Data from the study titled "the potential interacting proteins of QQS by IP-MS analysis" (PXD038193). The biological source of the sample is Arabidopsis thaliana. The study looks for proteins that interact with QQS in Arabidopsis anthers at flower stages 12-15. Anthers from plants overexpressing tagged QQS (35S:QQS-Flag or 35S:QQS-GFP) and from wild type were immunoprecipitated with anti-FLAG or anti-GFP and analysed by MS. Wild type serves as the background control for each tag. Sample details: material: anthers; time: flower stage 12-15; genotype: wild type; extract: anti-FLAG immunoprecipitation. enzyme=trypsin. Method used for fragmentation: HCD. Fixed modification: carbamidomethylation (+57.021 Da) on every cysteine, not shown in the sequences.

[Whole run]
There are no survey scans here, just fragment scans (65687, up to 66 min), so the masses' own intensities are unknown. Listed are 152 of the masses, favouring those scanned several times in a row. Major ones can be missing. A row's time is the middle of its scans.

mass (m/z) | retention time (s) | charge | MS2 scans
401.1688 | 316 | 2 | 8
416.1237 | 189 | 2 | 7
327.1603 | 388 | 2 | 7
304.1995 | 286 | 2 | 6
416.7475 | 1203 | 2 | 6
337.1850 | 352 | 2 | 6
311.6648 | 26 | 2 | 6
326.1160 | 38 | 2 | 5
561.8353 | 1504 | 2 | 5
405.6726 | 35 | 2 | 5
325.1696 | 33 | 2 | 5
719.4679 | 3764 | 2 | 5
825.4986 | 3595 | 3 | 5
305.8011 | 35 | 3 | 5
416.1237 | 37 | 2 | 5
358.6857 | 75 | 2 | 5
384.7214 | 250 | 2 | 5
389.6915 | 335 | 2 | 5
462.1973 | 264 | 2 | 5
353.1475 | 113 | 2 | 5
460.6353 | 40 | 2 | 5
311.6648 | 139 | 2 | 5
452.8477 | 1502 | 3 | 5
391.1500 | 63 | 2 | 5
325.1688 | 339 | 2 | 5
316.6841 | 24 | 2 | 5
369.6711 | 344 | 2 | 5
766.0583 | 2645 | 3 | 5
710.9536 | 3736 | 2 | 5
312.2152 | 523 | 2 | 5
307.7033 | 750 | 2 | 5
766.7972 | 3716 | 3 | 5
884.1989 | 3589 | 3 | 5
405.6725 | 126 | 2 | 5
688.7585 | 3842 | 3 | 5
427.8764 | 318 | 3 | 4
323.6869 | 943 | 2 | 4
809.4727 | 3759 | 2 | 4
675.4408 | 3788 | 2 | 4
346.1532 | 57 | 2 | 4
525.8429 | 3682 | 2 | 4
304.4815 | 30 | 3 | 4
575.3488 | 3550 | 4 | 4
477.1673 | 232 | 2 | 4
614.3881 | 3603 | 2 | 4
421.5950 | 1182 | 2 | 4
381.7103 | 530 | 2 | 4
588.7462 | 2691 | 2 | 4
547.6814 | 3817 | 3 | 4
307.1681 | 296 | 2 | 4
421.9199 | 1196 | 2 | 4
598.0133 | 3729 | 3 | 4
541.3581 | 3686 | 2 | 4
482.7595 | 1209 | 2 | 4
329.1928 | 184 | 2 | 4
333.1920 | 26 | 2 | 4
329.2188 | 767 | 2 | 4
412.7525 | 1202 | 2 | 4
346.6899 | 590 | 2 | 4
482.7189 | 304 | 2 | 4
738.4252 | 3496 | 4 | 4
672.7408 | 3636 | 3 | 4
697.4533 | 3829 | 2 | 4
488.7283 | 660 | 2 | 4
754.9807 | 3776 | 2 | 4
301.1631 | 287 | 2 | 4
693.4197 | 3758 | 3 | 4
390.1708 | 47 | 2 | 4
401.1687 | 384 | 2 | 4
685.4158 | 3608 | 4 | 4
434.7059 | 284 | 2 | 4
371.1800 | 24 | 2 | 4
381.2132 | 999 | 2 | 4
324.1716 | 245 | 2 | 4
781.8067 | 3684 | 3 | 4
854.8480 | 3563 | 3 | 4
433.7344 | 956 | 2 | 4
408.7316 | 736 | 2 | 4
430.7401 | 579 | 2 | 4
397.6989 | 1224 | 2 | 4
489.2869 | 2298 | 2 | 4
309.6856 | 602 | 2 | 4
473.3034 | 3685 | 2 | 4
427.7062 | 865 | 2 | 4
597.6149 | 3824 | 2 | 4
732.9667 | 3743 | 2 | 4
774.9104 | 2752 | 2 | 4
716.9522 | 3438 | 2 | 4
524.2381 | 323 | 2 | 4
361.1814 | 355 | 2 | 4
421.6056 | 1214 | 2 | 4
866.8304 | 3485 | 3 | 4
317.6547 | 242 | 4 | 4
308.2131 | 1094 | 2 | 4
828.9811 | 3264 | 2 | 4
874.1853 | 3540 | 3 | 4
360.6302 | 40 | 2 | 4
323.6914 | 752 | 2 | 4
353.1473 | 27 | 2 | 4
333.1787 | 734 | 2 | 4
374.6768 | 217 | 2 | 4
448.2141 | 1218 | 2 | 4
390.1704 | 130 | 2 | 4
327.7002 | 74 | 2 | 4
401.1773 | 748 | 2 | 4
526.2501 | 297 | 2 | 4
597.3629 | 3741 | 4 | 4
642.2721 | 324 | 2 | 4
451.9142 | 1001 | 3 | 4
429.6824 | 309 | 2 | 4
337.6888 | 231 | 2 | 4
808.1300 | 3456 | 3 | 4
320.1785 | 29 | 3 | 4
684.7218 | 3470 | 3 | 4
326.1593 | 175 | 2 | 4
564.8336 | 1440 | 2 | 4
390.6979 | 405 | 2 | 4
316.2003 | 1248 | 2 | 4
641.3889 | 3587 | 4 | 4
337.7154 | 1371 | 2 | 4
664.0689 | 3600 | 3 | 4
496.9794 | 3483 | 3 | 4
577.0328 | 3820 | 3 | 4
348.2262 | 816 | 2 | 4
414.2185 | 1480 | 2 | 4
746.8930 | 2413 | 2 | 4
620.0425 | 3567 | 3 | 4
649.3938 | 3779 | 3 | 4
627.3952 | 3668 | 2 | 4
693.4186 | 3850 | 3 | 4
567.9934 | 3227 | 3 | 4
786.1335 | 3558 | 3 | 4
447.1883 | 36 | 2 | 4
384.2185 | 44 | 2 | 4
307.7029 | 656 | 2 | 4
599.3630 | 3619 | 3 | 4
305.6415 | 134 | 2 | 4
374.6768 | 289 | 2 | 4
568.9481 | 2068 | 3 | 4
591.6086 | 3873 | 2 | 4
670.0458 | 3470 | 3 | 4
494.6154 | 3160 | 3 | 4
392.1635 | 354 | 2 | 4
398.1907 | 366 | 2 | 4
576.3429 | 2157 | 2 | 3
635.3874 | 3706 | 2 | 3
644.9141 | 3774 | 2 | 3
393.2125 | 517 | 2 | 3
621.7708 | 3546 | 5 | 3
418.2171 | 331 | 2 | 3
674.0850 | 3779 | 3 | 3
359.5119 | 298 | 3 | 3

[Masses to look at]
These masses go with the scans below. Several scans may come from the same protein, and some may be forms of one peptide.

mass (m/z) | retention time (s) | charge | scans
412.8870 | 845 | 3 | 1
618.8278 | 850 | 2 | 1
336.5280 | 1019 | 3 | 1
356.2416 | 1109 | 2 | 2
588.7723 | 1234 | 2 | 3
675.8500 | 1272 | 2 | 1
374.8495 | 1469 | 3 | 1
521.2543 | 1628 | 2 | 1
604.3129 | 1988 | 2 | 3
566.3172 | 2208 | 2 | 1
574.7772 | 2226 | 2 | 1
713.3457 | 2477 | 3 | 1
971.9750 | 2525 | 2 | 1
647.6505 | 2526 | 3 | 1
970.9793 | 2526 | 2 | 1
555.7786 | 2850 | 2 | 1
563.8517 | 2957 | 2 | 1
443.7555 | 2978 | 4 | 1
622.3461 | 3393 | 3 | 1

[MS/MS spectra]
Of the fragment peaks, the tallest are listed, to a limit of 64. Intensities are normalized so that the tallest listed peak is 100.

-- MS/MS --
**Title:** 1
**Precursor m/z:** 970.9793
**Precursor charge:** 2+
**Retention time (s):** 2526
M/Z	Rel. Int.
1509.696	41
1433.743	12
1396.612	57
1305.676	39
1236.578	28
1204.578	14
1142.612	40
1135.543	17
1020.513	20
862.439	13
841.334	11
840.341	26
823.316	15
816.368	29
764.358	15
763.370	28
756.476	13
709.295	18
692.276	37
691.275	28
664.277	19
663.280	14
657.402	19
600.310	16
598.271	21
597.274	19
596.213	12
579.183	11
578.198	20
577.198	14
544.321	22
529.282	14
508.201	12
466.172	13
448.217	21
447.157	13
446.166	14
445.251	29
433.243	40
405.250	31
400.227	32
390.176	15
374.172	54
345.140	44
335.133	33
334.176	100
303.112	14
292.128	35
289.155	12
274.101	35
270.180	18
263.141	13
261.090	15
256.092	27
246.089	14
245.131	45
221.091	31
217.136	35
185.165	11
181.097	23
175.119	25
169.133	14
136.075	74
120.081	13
Peak identities:
- 175.119: y(1)
- 445.251: y(4)
- 544.321: y(5)
- 657.402: y(6)
- 756.476: y(7)
- 1142.612: y(11)
- 1305.676: y(12)
- 1433.743: y(13)
- 274.101: b(3)
- 345.140: b(4)
- 508.201: b(5)
- 256.092: b(3)-18
- 136.075: imm(Y)
Interpretation: DSAAYQYGDDVVIVAAQR - strong

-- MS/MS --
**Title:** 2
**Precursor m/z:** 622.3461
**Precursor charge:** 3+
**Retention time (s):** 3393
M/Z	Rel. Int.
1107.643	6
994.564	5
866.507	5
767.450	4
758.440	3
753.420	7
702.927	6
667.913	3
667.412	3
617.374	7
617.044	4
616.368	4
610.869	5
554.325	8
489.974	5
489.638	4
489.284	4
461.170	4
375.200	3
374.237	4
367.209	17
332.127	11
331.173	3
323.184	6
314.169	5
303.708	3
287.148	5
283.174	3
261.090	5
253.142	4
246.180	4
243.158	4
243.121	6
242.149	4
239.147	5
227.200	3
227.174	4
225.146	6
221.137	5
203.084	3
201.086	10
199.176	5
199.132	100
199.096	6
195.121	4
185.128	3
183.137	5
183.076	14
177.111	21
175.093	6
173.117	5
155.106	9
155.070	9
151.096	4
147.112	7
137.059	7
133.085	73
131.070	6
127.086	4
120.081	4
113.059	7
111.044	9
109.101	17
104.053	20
Peak identities:
- 147.112: y(1)
- 246.180: y(2)
- 374.237: y(4)
- 616.368: y(6)
- 753.420: y(7)
- 866.507: y(8)
- 994.564: y(9)
- 1107.643: y(10)
- 554.325: y(10)^2
- 610.869: y(11)^2
- 667.412: y(12)^2
- 702.927: y(13)^2
- 767.450: y(14)^2
- 201.086: b(2)
- 332.127: b(3)
- 461.170: b(4)
- 758.440: y(14)-18^2
- 183.076: b(2)-18
- 242.149: int IGA
- 314.169: int EAL
- 104.053: imm(M)
- 667.913: y(12)^2+i
Interpretation: [+42.0106]-SAMEALILQLHEIGAVK - very strong

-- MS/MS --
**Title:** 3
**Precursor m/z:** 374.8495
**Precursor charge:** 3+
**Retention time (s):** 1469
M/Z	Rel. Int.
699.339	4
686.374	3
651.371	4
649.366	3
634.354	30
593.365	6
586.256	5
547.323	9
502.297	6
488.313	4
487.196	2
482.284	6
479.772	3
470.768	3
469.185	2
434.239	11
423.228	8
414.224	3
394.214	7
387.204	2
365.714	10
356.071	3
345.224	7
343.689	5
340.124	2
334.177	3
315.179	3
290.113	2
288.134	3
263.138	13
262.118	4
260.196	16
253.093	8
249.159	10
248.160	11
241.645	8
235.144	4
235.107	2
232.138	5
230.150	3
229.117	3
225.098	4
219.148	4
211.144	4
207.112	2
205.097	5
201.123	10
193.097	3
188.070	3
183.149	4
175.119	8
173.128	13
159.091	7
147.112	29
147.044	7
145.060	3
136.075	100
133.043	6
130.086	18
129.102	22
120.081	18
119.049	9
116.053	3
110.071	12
Peak identities:
- 175.119: y(1)
- 232.138: y(2)
- 345.224: y(3)
- 482.284: y(4)
- 241.645: y(4)^2
- 315.179: y(5)^2
- 686.374: y(6)
- 343.689: y(6)^2
- 394.214: y(7)^2
- 145.060: a(2)
- 110.071: imm(H)
- 120.081: imm(F)
- 136.075: imm(Y)
Interpretation: DGYTGFHIGR - very strong

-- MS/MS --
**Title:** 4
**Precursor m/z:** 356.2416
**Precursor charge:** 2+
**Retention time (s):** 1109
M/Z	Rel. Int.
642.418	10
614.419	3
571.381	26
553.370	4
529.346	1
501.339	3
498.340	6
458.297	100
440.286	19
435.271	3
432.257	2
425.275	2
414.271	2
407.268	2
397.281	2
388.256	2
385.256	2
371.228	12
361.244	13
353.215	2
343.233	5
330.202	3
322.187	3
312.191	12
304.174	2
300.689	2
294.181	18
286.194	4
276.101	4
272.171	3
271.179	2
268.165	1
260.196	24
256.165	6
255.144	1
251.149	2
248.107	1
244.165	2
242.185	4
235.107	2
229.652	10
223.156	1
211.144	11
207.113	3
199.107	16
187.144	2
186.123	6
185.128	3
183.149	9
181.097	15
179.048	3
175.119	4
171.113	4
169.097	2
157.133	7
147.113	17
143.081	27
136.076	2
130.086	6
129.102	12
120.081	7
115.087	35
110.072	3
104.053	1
Peak identities:
- 147.113: y(1)
- 388.256: y(4)
- 501.339: y(5)
- 614.419: y(6)
- 211.144: b(2)
- 129.102: y(1)-18
- 130.086: y(1)-17
- 371.228: y(4)-17
- 183.149: a(2)
Interpretation: PLIVAAK - weak

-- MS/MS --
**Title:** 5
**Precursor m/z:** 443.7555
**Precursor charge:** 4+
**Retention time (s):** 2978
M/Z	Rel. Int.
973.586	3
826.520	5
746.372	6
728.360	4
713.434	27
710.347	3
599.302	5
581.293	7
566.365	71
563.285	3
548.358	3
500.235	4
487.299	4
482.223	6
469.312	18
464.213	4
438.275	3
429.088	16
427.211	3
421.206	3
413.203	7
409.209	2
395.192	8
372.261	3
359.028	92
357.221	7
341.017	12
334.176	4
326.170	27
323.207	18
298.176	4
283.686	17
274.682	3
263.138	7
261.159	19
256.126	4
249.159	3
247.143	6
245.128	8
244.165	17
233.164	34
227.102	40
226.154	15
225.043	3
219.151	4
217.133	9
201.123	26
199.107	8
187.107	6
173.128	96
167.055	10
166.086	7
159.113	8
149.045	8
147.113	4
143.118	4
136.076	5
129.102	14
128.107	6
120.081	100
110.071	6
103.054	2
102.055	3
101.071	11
Peak identities:
- 147.113: y(1)
- 244.165: y(2)
- 372.261: y(3)
- 469.312: y(4)
- 566.365: y(5)
- 283.686: y(5)^2
- 713.434: y(6)
- 357.221: y(6)^2
- 826.520: y(7)
- 973.586: y(8)
- 487.299: y(8)^2
- 201.123: b(2)
- 298.176: b(3)
- 129.102: y(1)-18
- 226.154: y(2)-18
- 409.209: b(4)-18
- 173.128: a(2)
- 159.113: int VS-28
- 187.107: int VS
- 199.107: int PE-28
- 217.133: int FP-28
- 219.151: int VF-28
- 227.102: int PE
- 233.164: int FI-28
- 245.128: int FP
- 247.143: int VF
- 261.159: int FI
- 323.207: int PPK
- 326.170: int VPE
- 334.176: int SVF
- 413.203: int PEVS
- 421.206: int SSVF
- 500.235: int PEVSS
- 599.302: int PEVSSV
- 102.055: imm(E)
- 120.081: imm(F)
Interpretation: TVPEVSSVFIFPPKPK - very strong

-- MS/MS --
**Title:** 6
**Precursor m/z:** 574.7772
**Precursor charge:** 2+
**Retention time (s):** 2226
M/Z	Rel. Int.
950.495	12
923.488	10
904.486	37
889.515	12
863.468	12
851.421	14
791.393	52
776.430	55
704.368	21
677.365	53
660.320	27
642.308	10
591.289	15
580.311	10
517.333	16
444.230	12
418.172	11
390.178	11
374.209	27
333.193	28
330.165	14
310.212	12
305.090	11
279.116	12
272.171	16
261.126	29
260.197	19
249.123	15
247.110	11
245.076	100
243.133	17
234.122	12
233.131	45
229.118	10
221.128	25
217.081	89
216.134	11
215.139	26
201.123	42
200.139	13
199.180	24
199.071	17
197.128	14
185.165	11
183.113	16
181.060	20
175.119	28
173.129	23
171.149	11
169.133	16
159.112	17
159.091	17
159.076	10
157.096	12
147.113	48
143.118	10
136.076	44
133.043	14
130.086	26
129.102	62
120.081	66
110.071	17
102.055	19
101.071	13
Peak identities:
- 147.113: y(1)
- 333.193: y(2)
- 591.289: y(4)
- 704.368: y(5)
- 791.393: y(6)
- 904.486: y(7)
- 245.076: b(2)
- 129.102: y(1)-18
- 130.086: y(1)-17
- 444.230: y(3)-18
- 217.081: a(2)
- 330.165: a(3)
- 102.055: imm(E)
- 159.091: imm(W)
Interpretation: DELSLEEWK - very strong
Probable co-eluting peptide: SKVESELSSVCSGILK, charge 3, m/z 574.97; its peaks: b(2) 216.134, y(2) 260.197, y(5) 517.333, b(6) 660.320, y(6) 677.365, y(7) 776.430, y(8) 863.468, y(9) 950.495

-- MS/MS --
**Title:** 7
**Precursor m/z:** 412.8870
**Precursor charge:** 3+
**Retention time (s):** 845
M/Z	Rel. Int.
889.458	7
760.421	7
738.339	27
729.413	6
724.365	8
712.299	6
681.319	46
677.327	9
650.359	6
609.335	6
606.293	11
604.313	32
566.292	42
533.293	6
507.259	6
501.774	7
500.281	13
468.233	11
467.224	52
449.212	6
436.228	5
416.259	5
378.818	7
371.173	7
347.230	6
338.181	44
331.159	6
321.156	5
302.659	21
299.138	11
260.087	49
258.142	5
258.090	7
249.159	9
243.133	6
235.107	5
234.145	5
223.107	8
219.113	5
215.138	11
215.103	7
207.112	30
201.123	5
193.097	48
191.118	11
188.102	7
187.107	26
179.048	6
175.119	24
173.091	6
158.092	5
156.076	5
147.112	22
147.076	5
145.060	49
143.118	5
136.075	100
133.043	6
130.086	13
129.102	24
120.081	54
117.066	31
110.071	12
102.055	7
Peak identities:
- 147.112: y(1)
- 533.293: y(4)
- 760.421: y(6)
- 889.458: y(7)
- 501.774: y(8)^2
- 235.107: b(2)
- 129.102: y(1)-18
- 130.086: y(1)-17
- 258.142: y(2)-18
- 436.228: y(7)-18^2
- 207.112: a(2)
- 102.055: imm(E)
- 136.075: imm(Y)
Interpretation: AYIENIKEEK - very strong

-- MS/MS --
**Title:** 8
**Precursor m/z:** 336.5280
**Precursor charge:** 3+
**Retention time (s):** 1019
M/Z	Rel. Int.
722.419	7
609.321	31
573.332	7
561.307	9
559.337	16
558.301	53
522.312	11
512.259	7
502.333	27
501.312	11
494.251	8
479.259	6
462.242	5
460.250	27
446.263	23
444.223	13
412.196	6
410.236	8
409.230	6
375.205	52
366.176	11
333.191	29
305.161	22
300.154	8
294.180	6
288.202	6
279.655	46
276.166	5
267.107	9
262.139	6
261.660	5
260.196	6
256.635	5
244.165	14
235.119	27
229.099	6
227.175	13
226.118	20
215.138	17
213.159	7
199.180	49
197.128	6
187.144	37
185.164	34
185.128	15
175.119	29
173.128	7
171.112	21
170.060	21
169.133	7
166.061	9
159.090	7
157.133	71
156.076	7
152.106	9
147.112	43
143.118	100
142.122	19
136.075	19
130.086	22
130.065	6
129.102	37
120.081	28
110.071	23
Peak identities:
- 147.112: y(1)
- 375.205: y(3)
- 512.259: y(4)
- 256.635: y(4)^2
- 609.321: y(5)
- 305.161: y(5)^2
- 185.128: b(2)
- 129.102: y(1)-18
- 130.086: y(1)-17
- 494.251: y(4)-18
- 157.133: a(2)
- 110.071: imm(H)
Interpretation: ALLTPHPMK - very strong

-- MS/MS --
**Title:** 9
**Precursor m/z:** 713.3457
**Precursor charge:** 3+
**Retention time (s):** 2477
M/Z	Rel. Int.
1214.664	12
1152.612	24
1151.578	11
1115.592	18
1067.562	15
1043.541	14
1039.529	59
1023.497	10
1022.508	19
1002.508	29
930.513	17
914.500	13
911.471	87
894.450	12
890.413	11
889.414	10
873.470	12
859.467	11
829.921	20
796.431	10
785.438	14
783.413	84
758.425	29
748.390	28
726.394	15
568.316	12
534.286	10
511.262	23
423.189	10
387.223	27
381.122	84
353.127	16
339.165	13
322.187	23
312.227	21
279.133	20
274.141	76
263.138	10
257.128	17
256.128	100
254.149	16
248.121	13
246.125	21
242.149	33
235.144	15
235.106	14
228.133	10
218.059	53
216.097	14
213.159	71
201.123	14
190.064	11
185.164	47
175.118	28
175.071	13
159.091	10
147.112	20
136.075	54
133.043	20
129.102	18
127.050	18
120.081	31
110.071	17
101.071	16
Peak identities:
- 147.112: y(1)
- 758.425: y(7)
- 859.467: y(8)
- 930.513: y(9)
- 1067.562: y(10)
- 534.286: y(10)^2
- 748.390: y(14)^2
- 829.921: y(15)^2
- 218.059: b(2)
- 381.122: b(3)
- 129.102: y(1)-18
- 133.043: a(1)
- 190.064: a(2)
- 353.127: a(3)
- 254.149: int PGV
- 256.128: int TPG
- 322.187: int IHA
- 101.071: imm(Q)
- 110.071: imm(H)
- 136.075: imm(Y)
Interpretation: CGYVYPSMIHATPGVQMVK - very strong

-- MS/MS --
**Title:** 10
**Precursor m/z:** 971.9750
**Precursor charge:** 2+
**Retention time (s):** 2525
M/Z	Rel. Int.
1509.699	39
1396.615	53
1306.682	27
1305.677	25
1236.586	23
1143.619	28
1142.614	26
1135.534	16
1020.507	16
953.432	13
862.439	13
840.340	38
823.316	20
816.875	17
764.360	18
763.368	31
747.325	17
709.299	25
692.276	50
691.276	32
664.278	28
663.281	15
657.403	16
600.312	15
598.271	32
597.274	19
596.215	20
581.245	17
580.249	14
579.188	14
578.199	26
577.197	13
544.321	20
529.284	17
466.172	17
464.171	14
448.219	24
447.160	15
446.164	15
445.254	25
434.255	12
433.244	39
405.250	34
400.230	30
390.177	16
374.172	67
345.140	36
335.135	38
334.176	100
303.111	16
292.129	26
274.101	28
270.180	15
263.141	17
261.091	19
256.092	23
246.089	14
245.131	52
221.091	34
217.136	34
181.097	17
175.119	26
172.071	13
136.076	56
Peak identities:
- 175.119: y(1)
- 445.254: y(4)
- 544.321: y(5)
- 657.403: y(6)
- 1142.614: y(11)
- 1305.677: y(12)
- 274.101: b(3)
- 345.140: b(4)
- 256.092: b(3)-18
- 136.076: imm(Y)
- 1143.619: y(11)+i
- 1306.682: y(12)+i
Interpretation: DSAAYQYGDDVVIVAAQR at M+2 - strong
Probable co-eluting peptide: YGLVICTDSAVYAEGPAR, charge 2, m/z 971.47; its peaks: b(2) 221.091, b(3) 334.176, y(4) 400.230, b(4) 433.244, y(6) 600.312, y(7) 763.368, y(8) 862.439, y(10) 1020.507, y(11) 1135.534, y(12) 1236.586, y(13) 1396.615, y(14) 1509.699

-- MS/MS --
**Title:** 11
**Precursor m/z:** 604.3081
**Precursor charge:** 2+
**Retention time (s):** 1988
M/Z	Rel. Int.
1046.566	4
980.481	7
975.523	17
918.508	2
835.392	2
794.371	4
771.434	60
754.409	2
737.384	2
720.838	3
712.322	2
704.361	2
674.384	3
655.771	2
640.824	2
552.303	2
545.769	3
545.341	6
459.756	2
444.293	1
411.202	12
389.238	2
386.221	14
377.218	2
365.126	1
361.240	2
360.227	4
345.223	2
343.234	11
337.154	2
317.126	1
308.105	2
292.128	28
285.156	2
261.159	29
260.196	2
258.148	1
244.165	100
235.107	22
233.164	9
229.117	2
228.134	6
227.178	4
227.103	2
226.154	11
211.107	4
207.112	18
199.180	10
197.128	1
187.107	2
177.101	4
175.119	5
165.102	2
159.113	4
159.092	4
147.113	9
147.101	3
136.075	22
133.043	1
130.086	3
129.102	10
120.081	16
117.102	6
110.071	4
Peak identities:
- 147.113: y(1)
- 389.238: y(3)
- 552.303: y(4)
- 737.384: y(6)
- 980.481: y(8)
- 228.134: b(2)
- 285.156: b(3)
- 129.102: y(1)-18
- 130.086: y(1)-17
- 258.148: y(2)-18
- 545.769: y(9)-18^2
- 211.107: b(2)-17
- 136.075: imm(Y)
- 159.092: imm(W)
Interpretation: VQGWNAYLEK - strong

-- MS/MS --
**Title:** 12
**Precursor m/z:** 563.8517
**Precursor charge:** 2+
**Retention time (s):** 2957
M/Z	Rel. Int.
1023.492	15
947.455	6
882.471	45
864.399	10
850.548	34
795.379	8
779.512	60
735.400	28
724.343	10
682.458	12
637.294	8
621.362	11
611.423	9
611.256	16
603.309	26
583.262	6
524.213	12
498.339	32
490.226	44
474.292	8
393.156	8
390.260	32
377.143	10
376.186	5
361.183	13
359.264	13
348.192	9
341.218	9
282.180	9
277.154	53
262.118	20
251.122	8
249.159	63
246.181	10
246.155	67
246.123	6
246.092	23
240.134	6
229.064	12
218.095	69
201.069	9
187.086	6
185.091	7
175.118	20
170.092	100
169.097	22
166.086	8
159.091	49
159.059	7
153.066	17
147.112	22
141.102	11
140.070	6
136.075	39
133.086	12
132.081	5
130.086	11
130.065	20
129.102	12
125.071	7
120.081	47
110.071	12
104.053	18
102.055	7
Peak identities:
- 175.118: y(1)
- 498.339: y(4)
- 611.423: y(5)
- 682.458: y(6)
- 779.512: y(7)
- 390.260: y(7)^2
- 850.548: y(8)
- 277.154: b(2)
- 348.192: b(3)
- 249.159: a(2)
- 240.134: int APA
- 282.180: int PAL
- 136.075: imm(Y)
Interpretation: IYAPALPLIR - very strong

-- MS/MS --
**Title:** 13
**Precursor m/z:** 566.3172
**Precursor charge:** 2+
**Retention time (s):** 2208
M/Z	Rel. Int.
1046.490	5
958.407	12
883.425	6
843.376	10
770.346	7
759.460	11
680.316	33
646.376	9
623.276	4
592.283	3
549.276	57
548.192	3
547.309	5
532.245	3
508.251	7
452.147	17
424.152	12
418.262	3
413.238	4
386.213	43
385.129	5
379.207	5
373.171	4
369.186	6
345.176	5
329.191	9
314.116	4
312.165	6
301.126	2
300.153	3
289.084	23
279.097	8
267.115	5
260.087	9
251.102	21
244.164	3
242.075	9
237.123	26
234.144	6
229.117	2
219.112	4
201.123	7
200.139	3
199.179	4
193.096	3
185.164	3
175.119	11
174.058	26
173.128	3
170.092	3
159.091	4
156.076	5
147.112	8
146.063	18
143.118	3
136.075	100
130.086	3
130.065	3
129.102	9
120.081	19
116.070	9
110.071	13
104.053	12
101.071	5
Peak identities:
- 147.112: y(1)
- 234.144: y(2)
- 418.262: y(4)
- 547.309: y(5)
- 646.376: y(6)
- 759.460: y(7)
- 260.087: b(3)
- 373.171: b(4)
- 129.102: y(1)-18
- 130.086: y(1)-17
- 242.075: b(3)-18
- 345.176: a(4)
Interpretation: GSDILVEAISK - strong

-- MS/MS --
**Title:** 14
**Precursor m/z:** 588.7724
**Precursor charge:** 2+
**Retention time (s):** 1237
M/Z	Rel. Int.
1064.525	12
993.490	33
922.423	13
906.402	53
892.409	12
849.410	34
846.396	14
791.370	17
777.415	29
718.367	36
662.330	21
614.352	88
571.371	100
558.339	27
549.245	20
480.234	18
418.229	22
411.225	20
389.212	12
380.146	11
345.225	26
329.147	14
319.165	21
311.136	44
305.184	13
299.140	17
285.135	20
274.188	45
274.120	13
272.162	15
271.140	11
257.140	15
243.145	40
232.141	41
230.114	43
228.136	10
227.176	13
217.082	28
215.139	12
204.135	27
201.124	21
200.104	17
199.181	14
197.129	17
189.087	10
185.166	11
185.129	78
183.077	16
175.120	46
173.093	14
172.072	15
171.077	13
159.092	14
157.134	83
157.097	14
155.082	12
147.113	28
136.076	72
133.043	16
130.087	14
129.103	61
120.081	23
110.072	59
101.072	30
Peak identities:
- 175.120: y(1)
- 274.188: y(2)
- 389.212: y(3)
- 549.245: y(4)
- 662.330: y(5)
- 791.370: y(6)
- 906.402: y(7)
- 172.072: b(3)
- 271.140: b(4)
- 243.145: a(4)
- 133.043: imm(C(cam))
Interpretation: GGGVDELCDVR - strong

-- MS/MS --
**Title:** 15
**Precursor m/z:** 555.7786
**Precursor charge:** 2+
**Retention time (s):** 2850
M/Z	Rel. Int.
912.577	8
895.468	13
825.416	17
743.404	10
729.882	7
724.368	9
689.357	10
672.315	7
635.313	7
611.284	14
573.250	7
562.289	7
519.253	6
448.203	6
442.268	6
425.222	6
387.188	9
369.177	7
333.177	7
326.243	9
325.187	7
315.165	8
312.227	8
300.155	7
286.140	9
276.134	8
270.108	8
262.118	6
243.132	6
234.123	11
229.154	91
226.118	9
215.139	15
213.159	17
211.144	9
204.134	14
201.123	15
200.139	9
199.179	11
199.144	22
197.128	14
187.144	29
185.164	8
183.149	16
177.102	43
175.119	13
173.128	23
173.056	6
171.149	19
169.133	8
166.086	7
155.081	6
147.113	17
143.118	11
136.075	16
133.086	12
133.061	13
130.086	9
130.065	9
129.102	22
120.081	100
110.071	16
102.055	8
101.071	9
Peak identities:
- 147.113: y(1)
- 425.222: y(3)
- 611.284: y(5)
- 724.368: y(6)
- 825.416: y(7)
- 173.056: b(2)
- 286.140: b(3)
- 387.188: b(4)
- 129.102: y(1)-18
- 130.086: y(1)-17
- 369.177: b(4)-18
- 300.155: int LGE
- 102.055: imm(E)
- 120.081: imm(F)
Interpretation: DGLTLGEFMK - very strong

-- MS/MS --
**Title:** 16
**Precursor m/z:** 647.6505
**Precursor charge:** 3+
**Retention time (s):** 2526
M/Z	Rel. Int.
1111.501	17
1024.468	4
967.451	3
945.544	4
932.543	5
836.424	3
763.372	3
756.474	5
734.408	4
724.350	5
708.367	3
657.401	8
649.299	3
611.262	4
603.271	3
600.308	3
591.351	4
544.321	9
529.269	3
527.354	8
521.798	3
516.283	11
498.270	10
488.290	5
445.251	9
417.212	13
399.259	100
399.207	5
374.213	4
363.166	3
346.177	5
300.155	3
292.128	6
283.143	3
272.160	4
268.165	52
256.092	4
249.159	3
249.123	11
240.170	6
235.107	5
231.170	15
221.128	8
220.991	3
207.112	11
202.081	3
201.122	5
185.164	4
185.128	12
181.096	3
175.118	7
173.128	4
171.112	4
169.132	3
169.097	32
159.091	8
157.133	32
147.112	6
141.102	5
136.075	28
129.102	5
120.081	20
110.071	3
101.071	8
The same neutral mass as scan 1, in a different charge state and at about the same time. Shared peaks include that scan's y(1), y(4), y(5), y(6) and y(7).
Peak identities:
- 175.118: y(1)
- 374.213: y(3)
- 445.251: y(4)
- 544.321: y(5)
- 657.401: y(6)
- 756.474: y(7)
- 708.367: y(13)-18^2
- 256.092: b(3)-18
- 101.071: imm(Q)
- 136.075: imm(Y)
Interpretation: DSAAYQYGDDVVIVAAQR - strong
Probable co-eluting peptide: AISGGWLDDSFK, charge 2, m/z 648.32; its peaks: y(1) 147.112, b(2) 185.128, b(3) 272.160, y(5) 611.262, y(6) 724.350, y(8) 967.451, y(9) 1024.468, y(10) 1111.501

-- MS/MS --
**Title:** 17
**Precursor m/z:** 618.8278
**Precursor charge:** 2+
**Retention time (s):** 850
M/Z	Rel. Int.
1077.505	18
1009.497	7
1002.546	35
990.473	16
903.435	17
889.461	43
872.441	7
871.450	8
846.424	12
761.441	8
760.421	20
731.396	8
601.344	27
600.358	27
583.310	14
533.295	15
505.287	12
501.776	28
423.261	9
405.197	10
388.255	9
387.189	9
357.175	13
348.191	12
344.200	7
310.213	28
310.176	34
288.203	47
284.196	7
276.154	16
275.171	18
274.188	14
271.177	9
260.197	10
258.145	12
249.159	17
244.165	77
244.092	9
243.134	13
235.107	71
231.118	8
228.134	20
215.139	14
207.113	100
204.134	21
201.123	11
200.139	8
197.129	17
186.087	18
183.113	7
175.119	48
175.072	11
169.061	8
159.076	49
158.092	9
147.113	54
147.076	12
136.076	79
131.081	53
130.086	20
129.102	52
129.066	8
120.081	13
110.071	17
Same neutral mass as scan 7, in a different charge state and at about the same time. Recurring here: that scan's b(2), y(1), y(4), y(6), y(7) and y(8)^2.
Peak identities:
- 147.113: y(1)
- 276.154: y(2)
- 405.197: y(3)
- 533.295: y(4)
- 760.421: y(6)
- 889.461: y(7)
- 1002.546: y(8)
- 501.776: y(8)^2
- 583.310: y(9)^2
- 235.107: b(2)
- 348.191: b(3)
- 129.102: y(1)-18
- 130.086: y(1)-17
- 258.145: y(2)-18
- 387.189: y(3)-18
- 871.450: y(7)-18
- 872.441: y(7)-17
- 207.113: a(2)
- 357.175: int IEN
- 136.076: imm(Y)
Interpretation: AYIENIKEEK - very strong
Probable co-eluting peptide: SASSGDDLNEIK, charge 2, m/z 618.29; its peaks: b(2) 159.076, y(2) 260.197, y(6) 731.396, y(7) 846.424, y(8) 903.435, y(9) 990.473, y(10) 1077.505

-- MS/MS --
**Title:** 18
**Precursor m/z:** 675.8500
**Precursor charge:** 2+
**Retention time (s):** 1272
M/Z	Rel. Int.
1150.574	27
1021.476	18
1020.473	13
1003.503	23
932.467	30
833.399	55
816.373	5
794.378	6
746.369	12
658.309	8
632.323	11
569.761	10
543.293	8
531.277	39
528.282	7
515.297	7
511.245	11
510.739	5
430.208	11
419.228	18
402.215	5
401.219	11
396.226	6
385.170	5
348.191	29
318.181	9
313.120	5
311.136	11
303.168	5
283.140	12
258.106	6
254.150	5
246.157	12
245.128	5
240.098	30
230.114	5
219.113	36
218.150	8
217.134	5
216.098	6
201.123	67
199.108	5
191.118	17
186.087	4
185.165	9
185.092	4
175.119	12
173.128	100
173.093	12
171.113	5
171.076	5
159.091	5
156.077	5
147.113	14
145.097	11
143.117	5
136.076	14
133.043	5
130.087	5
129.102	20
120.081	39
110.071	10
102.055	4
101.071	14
Peak identities:
- 147.113: y(1)
- 218.150: y(2)
- 531.277: y(5)
- 632.323: y(6)
- 746.369: y(7)
- 833.399: y(8)
- 932.467: y(9)
- 1003.503: y(10)
- 1150.574: y(11)
- 201.123: b(2)
- 348.191: b(3)
- 419.228: b(4)
- 129.102: y(1)-18
- 130.087: y(1)-17
- 816.373: y(8)-17
- 401.219: b(4)-18
- 173.128: a(2)
- 143.117: int AV-28
- 171.113: int AV
- 185.092: int PS
- 191.118: int FA-28
- 199.108: int TP
- 216.098: int NT
- 219.113: int FA
- 318.181: int VFA
- 385.170: int PSEA
- 102.055: imm(E)
- 120.081: imm(F)
Interpretation: TVFAVSNTPSEAK - very strong

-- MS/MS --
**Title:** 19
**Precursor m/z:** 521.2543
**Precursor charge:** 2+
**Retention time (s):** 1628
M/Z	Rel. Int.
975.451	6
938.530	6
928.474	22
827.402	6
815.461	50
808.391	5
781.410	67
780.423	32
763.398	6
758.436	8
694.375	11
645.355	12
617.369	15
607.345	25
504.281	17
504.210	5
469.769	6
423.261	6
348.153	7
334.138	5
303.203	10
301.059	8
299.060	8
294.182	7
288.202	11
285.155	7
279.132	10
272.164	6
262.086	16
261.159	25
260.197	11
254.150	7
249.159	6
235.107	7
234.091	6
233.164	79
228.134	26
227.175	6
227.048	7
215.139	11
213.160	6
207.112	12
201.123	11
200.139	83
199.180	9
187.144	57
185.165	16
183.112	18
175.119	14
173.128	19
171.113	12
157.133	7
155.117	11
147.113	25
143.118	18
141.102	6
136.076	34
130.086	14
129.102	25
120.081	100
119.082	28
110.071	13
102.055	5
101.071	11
Peak identities:
- 175.119: y(1)
- 288.202: y(2)
- 504.281: y(4)
- 617.369: y(5)
- 780.423: y(6)
- 262.086: b(2)
- 763.398: y(6)-17
- 234.091: a(2)
- 102.055: imm(E)
- 136.076: imm(Y)
Interpretation: TCYLSELR - strong

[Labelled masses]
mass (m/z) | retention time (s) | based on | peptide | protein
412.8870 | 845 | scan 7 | AYIENIKEEK | Eukaryotic translation initiation factor 5B (A0A7G2E3E1)
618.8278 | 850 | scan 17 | AYIENIKEEK | Eukaryotic translation initiation factor 5B (A0A7G2E3E1)
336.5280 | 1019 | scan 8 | ALLTPHPMK | Eukaryotic translation initiation factor 5B (A0A7G2E3E1)
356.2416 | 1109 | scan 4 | PLIVAAK (uncertain) | -
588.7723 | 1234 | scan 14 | GGGVDELCDVR | KAT1
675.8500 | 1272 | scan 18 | TVFAVSNTPSEAK | 3-dehydroquinate synthase (B9DHA5)
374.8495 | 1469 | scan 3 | DGYTGFHIGR | GBSS1
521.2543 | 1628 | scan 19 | TCYLSELR | 3-dehydroquinate synthase (B9DHA5)
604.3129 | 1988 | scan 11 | VQGWNAYLEK | PYRE-F
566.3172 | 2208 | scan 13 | GSDILVEAISK | GBSS1
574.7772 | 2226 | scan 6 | DELSLEEWK | Eukaryotic translation initiation factor 5B (A0A7G2E3E1)
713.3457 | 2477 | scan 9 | CGYVYPSMIHATPGVQMVK | PYRE-F
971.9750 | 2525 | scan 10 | DSAAYQYGDDVVIVAAQR at M+2 | KAT1
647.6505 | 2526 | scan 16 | DSAAYQYGDDVVIVAAQR | KAT1
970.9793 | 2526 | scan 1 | DSAAYQYGDDVVIVAAQR | KAT1
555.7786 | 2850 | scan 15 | DGLTLGEFMK | Uncharacterized protein (A0A178W283)
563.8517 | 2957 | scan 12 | IYAPALPLIR | Uncharacterized protein (A0A178WF68)
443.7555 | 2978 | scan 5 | TVPEVSSVFIFPPKPK | -
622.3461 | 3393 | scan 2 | [+42.0106]-SAMEALILQLHEIGAVK | PYRE-F

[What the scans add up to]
- Scans 1, 10, 14 and 16: 2 peptides of 3-ketoacyl-CoA thiolase 1, peroxisomal (KAT1, Q8LF48). These scans cover residues 34-51 and 431-441 of its 443 residues.
- Scans 2, 9 and 11: 3 peptides of Uridine 5'-monophosphate synthase (PYRE-F, Q42586). These scans cover residues 2-18, 401-419 and 464-473 of its 476 residues.
- Scans 3 and 13: 2 peptides of Granule-bound starch synthase 1, chloroplastic/amyloplastic (GBSS1, Q9MAQ0). These scans cover residues 415-425 and 516-525 of its 610 residues.
- Scans 6, 7, 8 and 17: 3 peptides of Eukaryotic translation initiation factor 5B (AT9943_LOCUS5686, A0A7G2E3E1). These scans cover residues 975-983, 1145-1154 and 1274-1282 of its 1311 residues.
- Scans 18 and 19: 2 peptides of 3-dehydroquinate synthase (At3g28760, B9DHA5). These scans cover residues 203-215 and 333-340 of its 444 residues.